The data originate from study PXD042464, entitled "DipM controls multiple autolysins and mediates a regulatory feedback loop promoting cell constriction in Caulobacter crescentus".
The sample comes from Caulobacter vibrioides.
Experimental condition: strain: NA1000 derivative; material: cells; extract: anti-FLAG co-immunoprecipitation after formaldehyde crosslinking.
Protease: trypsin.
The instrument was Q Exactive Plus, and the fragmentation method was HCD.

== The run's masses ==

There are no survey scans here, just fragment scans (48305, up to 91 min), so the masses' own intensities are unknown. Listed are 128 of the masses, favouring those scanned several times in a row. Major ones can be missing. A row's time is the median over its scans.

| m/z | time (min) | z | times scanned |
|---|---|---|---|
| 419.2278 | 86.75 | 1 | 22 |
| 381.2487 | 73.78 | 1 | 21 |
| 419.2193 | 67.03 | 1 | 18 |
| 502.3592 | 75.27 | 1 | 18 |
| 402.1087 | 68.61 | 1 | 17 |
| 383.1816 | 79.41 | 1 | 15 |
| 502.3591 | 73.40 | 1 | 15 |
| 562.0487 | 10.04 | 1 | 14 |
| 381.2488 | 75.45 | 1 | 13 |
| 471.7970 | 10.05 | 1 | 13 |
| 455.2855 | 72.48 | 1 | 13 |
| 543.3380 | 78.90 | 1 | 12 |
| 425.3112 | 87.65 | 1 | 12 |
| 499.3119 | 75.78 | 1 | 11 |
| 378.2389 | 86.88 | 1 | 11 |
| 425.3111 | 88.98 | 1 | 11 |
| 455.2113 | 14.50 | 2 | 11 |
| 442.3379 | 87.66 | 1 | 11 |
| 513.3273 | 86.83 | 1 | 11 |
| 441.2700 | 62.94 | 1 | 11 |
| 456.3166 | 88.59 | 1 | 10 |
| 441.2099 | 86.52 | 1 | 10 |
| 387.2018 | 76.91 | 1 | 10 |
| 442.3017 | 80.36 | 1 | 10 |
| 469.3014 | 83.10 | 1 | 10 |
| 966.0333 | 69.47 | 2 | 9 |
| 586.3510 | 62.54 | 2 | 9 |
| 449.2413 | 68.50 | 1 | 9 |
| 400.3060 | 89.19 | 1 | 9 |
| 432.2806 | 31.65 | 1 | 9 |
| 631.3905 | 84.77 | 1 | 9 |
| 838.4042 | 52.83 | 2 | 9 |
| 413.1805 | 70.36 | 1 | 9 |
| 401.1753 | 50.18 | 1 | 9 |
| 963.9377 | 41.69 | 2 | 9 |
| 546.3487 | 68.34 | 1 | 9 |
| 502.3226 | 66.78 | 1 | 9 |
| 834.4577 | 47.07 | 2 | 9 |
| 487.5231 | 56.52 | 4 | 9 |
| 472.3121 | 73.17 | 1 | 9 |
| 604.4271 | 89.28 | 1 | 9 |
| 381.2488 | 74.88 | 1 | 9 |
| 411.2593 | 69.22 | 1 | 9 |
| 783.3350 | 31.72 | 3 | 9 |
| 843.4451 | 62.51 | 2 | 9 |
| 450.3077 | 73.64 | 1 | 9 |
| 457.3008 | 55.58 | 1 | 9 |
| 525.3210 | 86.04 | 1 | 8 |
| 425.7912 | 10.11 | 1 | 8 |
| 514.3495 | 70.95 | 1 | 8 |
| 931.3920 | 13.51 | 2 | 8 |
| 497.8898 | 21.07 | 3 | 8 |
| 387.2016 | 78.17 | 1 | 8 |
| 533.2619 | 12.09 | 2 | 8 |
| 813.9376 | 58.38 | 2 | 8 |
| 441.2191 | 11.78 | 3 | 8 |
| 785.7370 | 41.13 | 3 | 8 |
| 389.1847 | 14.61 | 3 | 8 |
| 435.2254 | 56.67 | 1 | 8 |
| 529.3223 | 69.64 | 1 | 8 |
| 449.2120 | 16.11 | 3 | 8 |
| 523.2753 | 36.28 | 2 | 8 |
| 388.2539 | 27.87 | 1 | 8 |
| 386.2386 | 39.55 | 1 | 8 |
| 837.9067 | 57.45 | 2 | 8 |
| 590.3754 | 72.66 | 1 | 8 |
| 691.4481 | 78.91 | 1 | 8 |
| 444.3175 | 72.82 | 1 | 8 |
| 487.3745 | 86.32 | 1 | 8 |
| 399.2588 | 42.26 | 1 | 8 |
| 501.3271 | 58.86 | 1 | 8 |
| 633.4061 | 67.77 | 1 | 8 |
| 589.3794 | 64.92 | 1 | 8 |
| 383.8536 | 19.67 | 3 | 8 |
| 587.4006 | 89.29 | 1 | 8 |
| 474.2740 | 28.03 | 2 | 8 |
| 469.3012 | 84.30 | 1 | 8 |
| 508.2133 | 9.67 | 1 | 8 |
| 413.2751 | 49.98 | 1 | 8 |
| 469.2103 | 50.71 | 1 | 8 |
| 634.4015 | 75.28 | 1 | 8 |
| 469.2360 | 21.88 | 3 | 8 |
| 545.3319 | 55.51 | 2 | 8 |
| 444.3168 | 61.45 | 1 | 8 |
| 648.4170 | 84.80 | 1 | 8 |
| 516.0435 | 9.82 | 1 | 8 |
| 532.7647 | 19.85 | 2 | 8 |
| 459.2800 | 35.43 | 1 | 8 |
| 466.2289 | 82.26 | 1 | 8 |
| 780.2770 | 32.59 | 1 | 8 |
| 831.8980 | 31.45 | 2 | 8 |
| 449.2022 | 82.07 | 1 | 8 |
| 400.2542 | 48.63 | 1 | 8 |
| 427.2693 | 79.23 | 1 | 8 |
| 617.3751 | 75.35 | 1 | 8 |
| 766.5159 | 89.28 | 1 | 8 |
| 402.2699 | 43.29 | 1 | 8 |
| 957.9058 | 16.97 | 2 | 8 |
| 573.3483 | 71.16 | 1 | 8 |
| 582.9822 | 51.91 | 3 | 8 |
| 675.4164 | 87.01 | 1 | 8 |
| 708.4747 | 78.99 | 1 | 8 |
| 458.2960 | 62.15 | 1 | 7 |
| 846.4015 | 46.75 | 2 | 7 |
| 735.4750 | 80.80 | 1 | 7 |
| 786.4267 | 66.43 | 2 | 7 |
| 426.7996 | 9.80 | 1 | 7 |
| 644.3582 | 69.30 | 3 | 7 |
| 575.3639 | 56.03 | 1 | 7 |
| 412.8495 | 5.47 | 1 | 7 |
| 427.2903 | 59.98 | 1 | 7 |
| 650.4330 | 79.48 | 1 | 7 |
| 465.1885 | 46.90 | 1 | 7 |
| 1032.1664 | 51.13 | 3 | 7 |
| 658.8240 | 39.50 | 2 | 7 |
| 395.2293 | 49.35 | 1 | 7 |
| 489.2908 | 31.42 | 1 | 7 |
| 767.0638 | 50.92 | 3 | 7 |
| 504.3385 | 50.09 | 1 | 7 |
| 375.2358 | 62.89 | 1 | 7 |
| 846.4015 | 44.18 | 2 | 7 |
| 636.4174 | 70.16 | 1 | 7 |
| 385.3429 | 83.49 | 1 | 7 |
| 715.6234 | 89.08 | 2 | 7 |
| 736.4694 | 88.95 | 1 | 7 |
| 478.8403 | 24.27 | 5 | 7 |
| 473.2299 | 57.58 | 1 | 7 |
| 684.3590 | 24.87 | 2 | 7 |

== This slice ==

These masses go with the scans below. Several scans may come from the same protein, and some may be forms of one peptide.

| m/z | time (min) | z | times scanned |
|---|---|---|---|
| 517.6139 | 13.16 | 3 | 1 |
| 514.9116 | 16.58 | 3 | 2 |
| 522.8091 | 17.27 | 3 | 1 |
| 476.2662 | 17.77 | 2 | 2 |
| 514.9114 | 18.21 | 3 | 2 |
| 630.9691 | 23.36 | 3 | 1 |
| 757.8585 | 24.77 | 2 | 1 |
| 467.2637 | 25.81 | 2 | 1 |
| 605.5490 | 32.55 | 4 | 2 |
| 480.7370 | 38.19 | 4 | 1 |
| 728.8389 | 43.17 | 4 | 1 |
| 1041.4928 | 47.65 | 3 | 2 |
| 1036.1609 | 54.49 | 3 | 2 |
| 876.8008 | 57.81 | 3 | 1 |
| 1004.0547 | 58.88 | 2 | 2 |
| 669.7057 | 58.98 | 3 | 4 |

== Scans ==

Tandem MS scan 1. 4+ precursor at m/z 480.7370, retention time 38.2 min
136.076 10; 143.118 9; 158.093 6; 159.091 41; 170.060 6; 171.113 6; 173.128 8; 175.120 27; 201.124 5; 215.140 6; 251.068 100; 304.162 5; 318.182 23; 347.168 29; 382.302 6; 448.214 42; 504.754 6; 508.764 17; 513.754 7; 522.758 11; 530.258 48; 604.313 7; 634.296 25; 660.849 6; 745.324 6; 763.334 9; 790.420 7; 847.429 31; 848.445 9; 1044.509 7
First choice: AKQHDYTSLIEWTGDR
ID confidence: 90%
From: General stress protein 17O (CCNA_00990, A0A0H3C729)
Assigned peaks:
175.120,y1
347.168,y3
448.214,y4
634.296,y5
763.334,y6
1044.509,b9
522.758,b9^2+
158.093,y1-NH3
745.324,y6-H2O
530.258,y9-NH3^2+
513.754,b9-H2O^2+
173.128,int SL-CO
201.124,int SL
136.076,imm. Y
159.091,imm. W

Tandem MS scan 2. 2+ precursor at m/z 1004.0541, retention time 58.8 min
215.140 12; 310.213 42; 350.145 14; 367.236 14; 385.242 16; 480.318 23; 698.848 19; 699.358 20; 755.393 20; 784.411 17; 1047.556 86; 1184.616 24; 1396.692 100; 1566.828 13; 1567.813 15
First choice: ITLLGLPDHPGVSSQIFGR
ID confidence: 90%
From: Aspartokinase (CCNA_00886, A0A0H3C6R1)
Assigned peaks:
1047.556,y10
1184.616,y11
1396.692,y13
698.848,y13^2+
755.393,y14^2+
215.140,b2
310.213,b3-H2O
480.318,b5-H2O
350.145,int PDH
385.242,int TLLG

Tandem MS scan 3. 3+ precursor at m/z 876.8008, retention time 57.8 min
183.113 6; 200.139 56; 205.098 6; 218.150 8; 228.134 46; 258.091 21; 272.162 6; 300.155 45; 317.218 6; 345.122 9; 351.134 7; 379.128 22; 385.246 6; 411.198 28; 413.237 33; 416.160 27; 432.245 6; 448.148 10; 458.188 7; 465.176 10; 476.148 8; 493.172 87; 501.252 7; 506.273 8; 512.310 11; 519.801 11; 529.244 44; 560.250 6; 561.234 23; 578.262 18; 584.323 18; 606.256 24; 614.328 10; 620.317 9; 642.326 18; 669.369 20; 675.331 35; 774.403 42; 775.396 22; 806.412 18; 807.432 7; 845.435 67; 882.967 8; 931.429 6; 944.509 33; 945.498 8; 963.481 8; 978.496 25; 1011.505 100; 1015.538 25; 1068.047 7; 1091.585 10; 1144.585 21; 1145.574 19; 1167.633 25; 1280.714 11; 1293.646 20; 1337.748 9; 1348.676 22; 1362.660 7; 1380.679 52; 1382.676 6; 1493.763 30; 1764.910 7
First choice: AVEIVQAAQKEIGFEAVAVNEDVAK
ID confidence: 99%
From: Aspartokinase (CCNA_00886, A0A0H3C6R1)
Assigned peaks:
218.150,y2
317.218,y3
432.245,y4
675.331,y6
774.403,y7
845.435,y8
944.509,y9
1015.538,y10
1144.585,y11
1348.676,y13
300.155,b3
413.237,b4
512.310,b5
519.801,b10^2+
1167.633,b11
584.323,b11^2+
1280.714,b12
1337.748,b13
669.369,b13^2+
807.432,b15^2+
200.139,y2-H2O
272.162,a3
385.246,a4
458.188,int VNED

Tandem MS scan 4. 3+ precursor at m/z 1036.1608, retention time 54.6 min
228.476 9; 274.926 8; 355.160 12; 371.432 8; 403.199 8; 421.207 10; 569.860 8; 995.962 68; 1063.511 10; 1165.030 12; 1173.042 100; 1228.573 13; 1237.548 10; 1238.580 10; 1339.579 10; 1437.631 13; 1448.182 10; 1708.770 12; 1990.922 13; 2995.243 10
First choice: VLSSFVEPGEAPGQGTIVC[Carbamidomethyl]DEEEIMEKR
ID confidence: 60%
From: Aspartokinase (CCNA_00886, A0A0H3C6R1), if the peptide is right
Assigned peaks:
1063.511,y8
1437.631,y11
1708.770,y14
1990.922,y17
995.962,y17^2+
1173.042,y21^2+
1237.548,y22^2+
1228.573,y22-H2O^2+
355.160,int PGEA
421.207,int SSFV

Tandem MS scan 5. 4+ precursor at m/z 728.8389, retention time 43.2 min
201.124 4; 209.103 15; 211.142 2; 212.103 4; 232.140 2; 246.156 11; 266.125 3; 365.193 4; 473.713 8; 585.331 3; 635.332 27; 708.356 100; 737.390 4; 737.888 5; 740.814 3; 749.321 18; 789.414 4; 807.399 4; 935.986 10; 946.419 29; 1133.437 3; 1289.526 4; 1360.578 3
First choice: HAGVVDLDHEDGHDPRDFWEPLEAR
ID confidence: 90%
From: 2'-deoxycytidine 5'-triphosphate deaminase (CCNA_02320, A0A0H3C8S3)
Assigned peaks:
246.156,y2
585.331,y5
708.356,y11^2+
209.103,b2
266.125,b3
365.193,b4
807.399,b8
749.321,b14^2+
211.142,int PL

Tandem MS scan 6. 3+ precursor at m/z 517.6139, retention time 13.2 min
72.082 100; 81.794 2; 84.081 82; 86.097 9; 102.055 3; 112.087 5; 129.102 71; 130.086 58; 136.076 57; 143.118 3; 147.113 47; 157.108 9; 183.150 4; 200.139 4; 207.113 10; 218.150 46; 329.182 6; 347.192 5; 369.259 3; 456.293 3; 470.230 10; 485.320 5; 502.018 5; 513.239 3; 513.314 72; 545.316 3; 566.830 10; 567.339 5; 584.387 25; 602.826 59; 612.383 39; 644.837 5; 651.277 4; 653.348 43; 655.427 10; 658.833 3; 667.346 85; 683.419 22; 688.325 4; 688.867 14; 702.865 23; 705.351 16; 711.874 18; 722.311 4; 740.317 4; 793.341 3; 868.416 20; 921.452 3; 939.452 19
First choice: RIVSGVAYSRDEAK
ID confidence: 99%
From: Aspartokinase (CCNA_00886, A0A0H3C6R1)
Assigned peaks:
147.113,y1
218.150,y2
347.192,y3
705.351,y6
868.416,y7
939.452,y8
470.230,y8^2+
369.259,b3
456.293,b4
513.314,b5
612.383,b6
683.419,b7
545.316,b10^2+
602.826,b11^2+
667.346,b12^2+
702.865,b13^2+
129.102,y1-H2O
130.086,y1-NH3
200.139,y2-H2O
329.182,y3-H2O
688.325,y6-NH3
688.867,y13-H2O^2+
658.833,b12-NH3^2+
485.320,a5
584.387,a6
655.427,a7
72.082,imm. V
84.081,imm. K-NH3
86.097,imm. L/I
102.055,imm. E
112.087,imm. R-NH3
136.076,imm. Y

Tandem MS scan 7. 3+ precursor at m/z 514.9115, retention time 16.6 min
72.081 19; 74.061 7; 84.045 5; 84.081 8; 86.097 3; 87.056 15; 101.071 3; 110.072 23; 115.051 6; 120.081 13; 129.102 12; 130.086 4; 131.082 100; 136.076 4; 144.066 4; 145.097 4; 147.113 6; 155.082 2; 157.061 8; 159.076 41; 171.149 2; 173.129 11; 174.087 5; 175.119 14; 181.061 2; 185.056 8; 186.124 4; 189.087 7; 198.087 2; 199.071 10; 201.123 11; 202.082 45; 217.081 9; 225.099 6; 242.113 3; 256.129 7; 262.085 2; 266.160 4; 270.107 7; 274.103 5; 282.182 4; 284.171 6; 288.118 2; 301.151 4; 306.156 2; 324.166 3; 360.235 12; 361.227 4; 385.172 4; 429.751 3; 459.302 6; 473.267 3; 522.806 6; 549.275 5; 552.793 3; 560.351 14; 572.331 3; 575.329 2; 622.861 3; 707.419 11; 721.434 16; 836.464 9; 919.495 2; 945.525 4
First choice: SADTANM[Oxidation]EFTVGKR
ID confidence: 99%
From: Aspartokinase (CCNA_00886, A0A0H3C6R1)
Assigned peaks:
175.119,y1
360.235,y3
459.302,y4
560.351,y5
707.419,y6
836.464,y7
549.275,y9^2+
159.076,b2
274.103,b3
919.495,y8-CH4SO
131.082,a2
173.129,int TV-CO
186.124,int GK
189.087,int DT-CO
199.071,int DT-H2O
201.123,int TV
217.081,int DT
262.085,int NM[Oxidation]
270.107,int ADT-H2O
288.118,int ADT
72.081,imm. V
74.061,imm. T
84.045,imm. E-H2O
84.081,imm. K-NH3
87.056,imm. N
120.081,imm. F

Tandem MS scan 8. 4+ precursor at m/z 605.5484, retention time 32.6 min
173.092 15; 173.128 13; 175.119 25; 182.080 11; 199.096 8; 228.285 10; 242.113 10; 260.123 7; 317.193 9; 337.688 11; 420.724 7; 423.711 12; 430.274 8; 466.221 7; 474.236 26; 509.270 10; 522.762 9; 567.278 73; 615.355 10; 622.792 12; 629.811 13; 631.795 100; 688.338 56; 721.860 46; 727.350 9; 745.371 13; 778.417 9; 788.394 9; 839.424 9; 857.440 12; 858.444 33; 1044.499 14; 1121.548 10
Relative to scan 1, this peptide measures about 499.25 Da heavier. Shared peaks include that scan's b9, b9^2+ and y1.
First choice: AKQHDYTSLIEWTGDRGQGTR
ID confidence: 90%
From: General stress protein 17O (CCNA_00990, A0A0H3C729)
Assigned peaks:
175.119,y1
337.688,y6^2+
423.711,y8^2+
474.236,y9^2+
567.278,y10^2+
631.795,y11^2+
688.338,y12^2+
788.394,y14^2+
466.221,b8^2+
1044.499,b9
522.762,b9^2+
622.792,y11-H2O^2+

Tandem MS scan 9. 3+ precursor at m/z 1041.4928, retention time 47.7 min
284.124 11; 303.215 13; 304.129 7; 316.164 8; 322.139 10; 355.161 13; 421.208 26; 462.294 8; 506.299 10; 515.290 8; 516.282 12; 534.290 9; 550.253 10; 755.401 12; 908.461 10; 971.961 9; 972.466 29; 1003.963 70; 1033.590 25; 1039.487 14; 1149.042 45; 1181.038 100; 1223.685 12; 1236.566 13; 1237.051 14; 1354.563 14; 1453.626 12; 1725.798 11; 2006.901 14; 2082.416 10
First choice: VLSSFVEPGEAPGQGTIVC[Carbamidomethyl]DEEEIM[Oxidation]EKR
ID confidence: 90%
From: Aspartokinase (CCNA_00886, A0A0H3C6R1)
Assigned peaks:
303.215,y2
1354.563,y10
1453.626,y11
2006.901,y17
1003.963,y17^2+
1039.487,y18^2+
1181.038,y21^2+
534.290,b5
515.290,y4-CH4SO
971.961,y17-CH4SO^2+
1149.042,y21-CH4SO^2+
1236.566,y22-H2O^2+
1237.051,y22-NH3^2+
516.282,b5-H2O
506.299,a5
284.124,int EPG
304.129,int SSF-H2O
322.139,int SSF
355.161,int PGEA
421.208,int SSFV

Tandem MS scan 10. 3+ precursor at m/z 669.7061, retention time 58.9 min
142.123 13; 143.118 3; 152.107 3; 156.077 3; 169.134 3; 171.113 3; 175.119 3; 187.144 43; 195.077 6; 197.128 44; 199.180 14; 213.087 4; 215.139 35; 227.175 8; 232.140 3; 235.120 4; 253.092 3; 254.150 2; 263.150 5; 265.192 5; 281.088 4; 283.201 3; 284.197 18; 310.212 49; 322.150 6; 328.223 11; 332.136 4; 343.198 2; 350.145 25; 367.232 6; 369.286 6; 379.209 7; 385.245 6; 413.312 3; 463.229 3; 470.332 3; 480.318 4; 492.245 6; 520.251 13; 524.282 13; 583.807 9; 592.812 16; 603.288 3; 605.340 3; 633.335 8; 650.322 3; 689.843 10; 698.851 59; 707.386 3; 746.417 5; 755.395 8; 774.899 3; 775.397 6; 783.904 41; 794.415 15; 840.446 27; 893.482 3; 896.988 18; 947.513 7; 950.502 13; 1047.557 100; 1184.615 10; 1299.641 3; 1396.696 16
The same neutral mass as scan 2, at another charge and at about the same time. Recurring here: that scan's b2, y10, y11, y13, y13^2+ and y14^2+.
First choice: ITLLGLPDHPGVSSQIFGR
ID confidence: 99%
From: Aspartokinase (CCNA_00886, A0A0H3C6R1)
Assigned peaks:
175.119,y1
232.140,y2
379.209,y3
707.386,y6
794.415,y7
893.482,y8
950.502,y9
1047.557,y10
524.282,y10^2+
1184.615,y11
592.812,y11^2+
1299.641,y12
650.322,y12^2+
1396.696,y13
698.851,y13^2+
755.395,y14^2+
783.904,y15^2+
840.446,y16^2+
896.988,y17^2+
947.513,y18^2+
215.139,b2
328.223,b3
583.807,y11-H2O^2+
689.843,y13-H2O^2+
774.899,y15-H2O^2+
775.397,y15-NH3^2+
197.128,b2-H2O
310.212,b3-H2O
480.318,b5-H2O
187.144,a2
143.118,int LG-CO
171.113,int LG
199.180,int LL-CO
213.087,int PD
227.175,int LL
235.120,int HP
253.092,int DH
254.150,int PGV
284.197,int LLG
350.145,int PDH
385.245,int TLLG
463.229,int LPDH
603.288,int PDHPGV

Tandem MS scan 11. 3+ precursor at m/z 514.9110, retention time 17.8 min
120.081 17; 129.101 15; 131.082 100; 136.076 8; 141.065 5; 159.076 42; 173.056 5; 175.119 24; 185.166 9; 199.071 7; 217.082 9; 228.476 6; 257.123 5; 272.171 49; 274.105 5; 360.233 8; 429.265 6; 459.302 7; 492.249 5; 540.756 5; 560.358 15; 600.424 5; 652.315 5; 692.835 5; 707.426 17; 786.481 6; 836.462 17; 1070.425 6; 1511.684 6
Same precursor as scan 7. Shared peaks include scan 7's b2, b3, y1, y3, y4, y5, y6 and y7.
First choice: SADTANM[Oxidation]EFTVGKR
ID confidence: 99%
From: Aspartokinase (CCNA_00886, A0A0H3C6R1)
Assigned peaks:
175.119,y1
360.233,y3
459.302,y4
560.358,y5
707.426,y6
836.462,y7
492.249,y8^2+
692.835,y12^2+
159.076,b2
274.105,b3
272.171,y5-NH3^2+
540.756,y9-NH3^2+
141.065,b2-H2O
131.082,a2
199.071,int DT-H2O
217.082,int DT
120.081,imm. F

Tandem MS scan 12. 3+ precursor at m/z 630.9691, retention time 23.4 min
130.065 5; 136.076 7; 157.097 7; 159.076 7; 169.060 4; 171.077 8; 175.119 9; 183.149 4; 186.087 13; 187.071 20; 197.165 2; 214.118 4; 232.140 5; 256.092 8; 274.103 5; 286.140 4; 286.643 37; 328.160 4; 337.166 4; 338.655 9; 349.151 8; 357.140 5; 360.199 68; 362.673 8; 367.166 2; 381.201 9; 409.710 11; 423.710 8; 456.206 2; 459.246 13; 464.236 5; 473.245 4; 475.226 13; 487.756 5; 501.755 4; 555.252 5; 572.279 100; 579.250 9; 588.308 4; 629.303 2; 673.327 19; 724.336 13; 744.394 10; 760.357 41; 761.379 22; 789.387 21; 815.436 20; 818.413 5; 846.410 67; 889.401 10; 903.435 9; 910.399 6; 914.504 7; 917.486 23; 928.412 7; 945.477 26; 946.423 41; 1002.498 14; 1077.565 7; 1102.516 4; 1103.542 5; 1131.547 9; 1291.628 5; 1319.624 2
First choice: GYRDSPLGVGESTPDGAGR
ID confidence: 99%
From: General stress protein 17O (CCNA_00990, A0A0H3C729)
Assigned peaks:
175.119,y1
232.140,y2
360.199,y4
475.226,y5
572.279,y6
286.643,y6^2+
673.327,y7
337.166,y7^2+
760.357,y8
889.401,y9
946.423,y10
1102.516,y12
579.250,b5
338.655,b6^2+
789.387,b7
846.410,b8
423.710,b8^2+
945.477,b9
473.245,b9^2+
1002.498,b10
501.755,b10^2+
1131.547,b11
1319.624,b13
555.252,y6-NH3
328.160,y7-H2O^2+
928.412,y10-H2O
464.236,b9-H2O^2+
818.413,a8
917.486,a9
1103.542,a11
1291.628,a13
157.097,int GV
159.076,int GE-CO
169.060,int GE-H2O
187.071,int GE
214.118,int GVG
256.092,int GES-H2O
274.103,int GES
286.140,int VGE
136.076,imm. Y
Likely co-fragmented peptide: GQYVAGVVEGGAR, charge 2, m/z 631.83; its peaks: b2 186.087, b3 349.151, y6 588.308, y9 815.436, y10 914.504, y11 1077.565

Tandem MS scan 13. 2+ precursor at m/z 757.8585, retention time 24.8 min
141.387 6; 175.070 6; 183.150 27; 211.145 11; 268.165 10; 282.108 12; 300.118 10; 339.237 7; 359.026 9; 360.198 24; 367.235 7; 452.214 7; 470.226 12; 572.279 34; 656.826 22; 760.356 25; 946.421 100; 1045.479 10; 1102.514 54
Compared with scan 12, this peptide measures about 376.18 Da lighter. The peaks in common include scan 12's y4, y6, y8, y10 and y12. Moved by the same mass: scan 12's b8 to 470.226 (b5 here).
First choice: DSPLGVGESTPDGAGR
ID confidence: 99%
From: General stress protein 17O (CCNA_00990, A0A0H3C729)
Assigned peaks:
360.198,y4
572.279,y6
760.356,y8
946.421,y10
1045.479,y11
1102.514,y12
656.826,y14^2+
300.118,b3
470.226,b5
282.108,b3-H2O
452.214,b5-H2O
175.070,a2
183.150,int PL-CO
211.145,int PL
268.165,int PLG
367.235,int PLGV

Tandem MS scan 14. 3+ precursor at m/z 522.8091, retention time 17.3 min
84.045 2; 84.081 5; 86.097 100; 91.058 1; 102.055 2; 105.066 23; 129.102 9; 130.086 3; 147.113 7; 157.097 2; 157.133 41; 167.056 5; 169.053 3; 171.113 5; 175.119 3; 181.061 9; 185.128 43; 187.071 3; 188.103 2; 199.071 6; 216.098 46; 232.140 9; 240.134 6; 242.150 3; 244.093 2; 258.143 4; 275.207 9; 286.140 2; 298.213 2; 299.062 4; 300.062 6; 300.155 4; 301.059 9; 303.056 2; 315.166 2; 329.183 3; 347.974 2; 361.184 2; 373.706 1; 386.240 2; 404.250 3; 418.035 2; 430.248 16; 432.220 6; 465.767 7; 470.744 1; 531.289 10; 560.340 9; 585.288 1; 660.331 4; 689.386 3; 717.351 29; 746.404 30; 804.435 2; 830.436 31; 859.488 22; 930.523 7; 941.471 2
First choice: unidentified
Some peaks fit a peptide that may have been co-isolated: LALGEGVEKK, charge 2, m/z 522.31; its peaks: y1 147.113, b2 185.128, y2 275.207, b3 298.213, y3 404.250, y5 560.340, y6 689.386, y7 746.404, y8 859.488, y9 930.523

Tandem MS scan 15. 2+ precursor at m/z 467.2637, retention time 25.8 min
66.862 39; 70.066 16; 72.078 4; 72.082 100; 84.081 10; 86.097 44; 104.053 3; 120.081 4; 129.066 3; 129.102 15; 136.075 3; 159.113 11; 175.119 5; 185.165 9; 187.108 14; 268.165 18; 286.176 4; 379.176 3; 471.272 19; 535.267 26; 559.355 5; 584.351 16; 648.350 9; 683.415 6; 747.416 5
First choice: VSVIGVGM[Oxidation]R
ID confidence: 99%
From: Aspartokinase (CCNA_00886, A0A0H3C6R1)
Assigned peaks:
175.119,y1
379.176,y3
535.267,y5
648.350,y6
747.416,y7
187.108,b2
286.176,b3
584.351,y6-CH4SO
683.415,y7-CH4SO
268.165,b3-H2O
159.113,a2
72.082,imm. V
86.097,imm. L/I
104.053,imm. M

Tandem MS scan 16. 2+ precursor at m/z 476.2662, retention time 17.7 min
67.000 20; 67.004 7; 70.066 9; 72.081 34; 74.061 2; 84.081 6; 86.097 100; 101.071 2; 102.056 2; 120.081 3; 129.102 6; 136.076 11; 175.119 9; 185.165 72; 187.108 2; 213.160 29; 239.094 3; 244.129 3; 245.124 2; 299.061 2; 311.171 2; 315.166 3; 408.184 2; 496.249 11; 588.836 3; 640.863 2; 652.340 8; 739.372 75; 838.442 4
First choice: IVSGVAYSR
ID confidence: 99%
From: Aspartokinase (CCNA_00886, A0A0H3C6R1)
Assigned peaks:
175.119,y1
496.249,y4
652.340,y6
739.372,y7
838.442,y8
213.160,b2
245.124,y2-NH3
408.184,y3-NH3
185.165,a2
187.108,int VS
244.129,int VSG
315.166,int SGVA
72.081,imm. V
86.097,imm. L/I
136.076,imm. Y

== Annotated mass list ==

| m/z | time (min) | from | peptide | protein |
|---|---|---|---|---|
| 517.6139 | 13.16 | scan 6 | RIVSGVAYSRDEAK | Aspartokinase (A0A0H3C6R1) |
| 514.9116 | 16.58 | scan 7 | SADTANM[Oxidation]EFTVGKR | Aspartokinase (A0A0H3C6R1) |
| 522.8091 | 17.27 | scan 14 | not assigned | - |
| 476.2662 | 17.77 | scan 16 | IVSGVAYSR | Aspartokinase (A0A0H3C6R1) |
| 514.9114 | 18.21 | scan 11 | SADTANM[Oxidation]EFTVGKR | Aspartokinase (A0A0H3C6R1) |
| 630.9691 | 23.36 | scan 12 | GYRDSPLGVGESTPDGAGR | General stress protein 17O (A0A0H3C729) |
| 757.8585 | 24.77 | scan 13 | DSPLGVGESTPDGAGR | General stress protein 17O (A0A0H3C729) |
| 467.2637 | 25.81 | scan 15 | VSVIGVGM[Oxidation]R | Aspartokinase (A0A0H3C6R1) |
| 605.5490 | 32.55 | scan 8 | AKQHDYTSLIEWTGDRGQGTR | General stress protein 17O (A0A0H3C729) |
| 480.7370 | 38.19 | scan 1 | AKQHDYTSLIEWTGDR | General stress protein 17O (A0A0H3C729) |
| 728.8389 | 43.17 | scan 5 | HAGVVDLDHEDGHDPRDFWEPLEAR | 2'-deoxycytidine 5'-triphosphate deaminase (A0A0H3C8S3) |
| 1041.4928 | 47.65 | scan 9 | VLSSFVEPGEAPGQGTIVC[Carbamidomethyl]DEEEIM[Oxidation]EKR | Aspartokinase (A0A0H3C6R1) |
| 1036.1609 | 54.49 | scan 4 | VLSSFVEPGEAPGQGTIVC[Carbamidomethyl]DEEEIMEKR (uncertain) | Aspartokinase (A0A0H3C6R1), if the peptide is right |
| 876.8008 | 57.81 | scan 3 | AVEIVQAAQKEIGFEAVAVNEDVAK | Aspartokinase (A0A0H3C6R1) |
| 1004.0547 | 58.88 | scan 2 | ITLLGLPDHPGVSSQIFGR | Aspartokinase (A0A0H3C6R1) |
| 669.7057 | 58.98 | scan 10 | ITLLGLPDHPGVSSQIFGR | Aspartokinase (A0A0H3C6R1) |

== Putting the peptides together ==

- Scans 1, 8, 12 and 13: 4 peptides of General stress protein 17O (CCNA_00990, A0A0H3C729). These scans cover residues 2-22 and 87-105 of its 156 residues.
- Scans 2, 3, 6, 7, 9, 10, 11, 15 and 16: 7 peptides of Aspartokinase (CCNA_00886, A0A0H3C6R1). These scans cover residues 232-291, 309-322 and 327-360 of its 415 residues. Scan 4 may belong here too.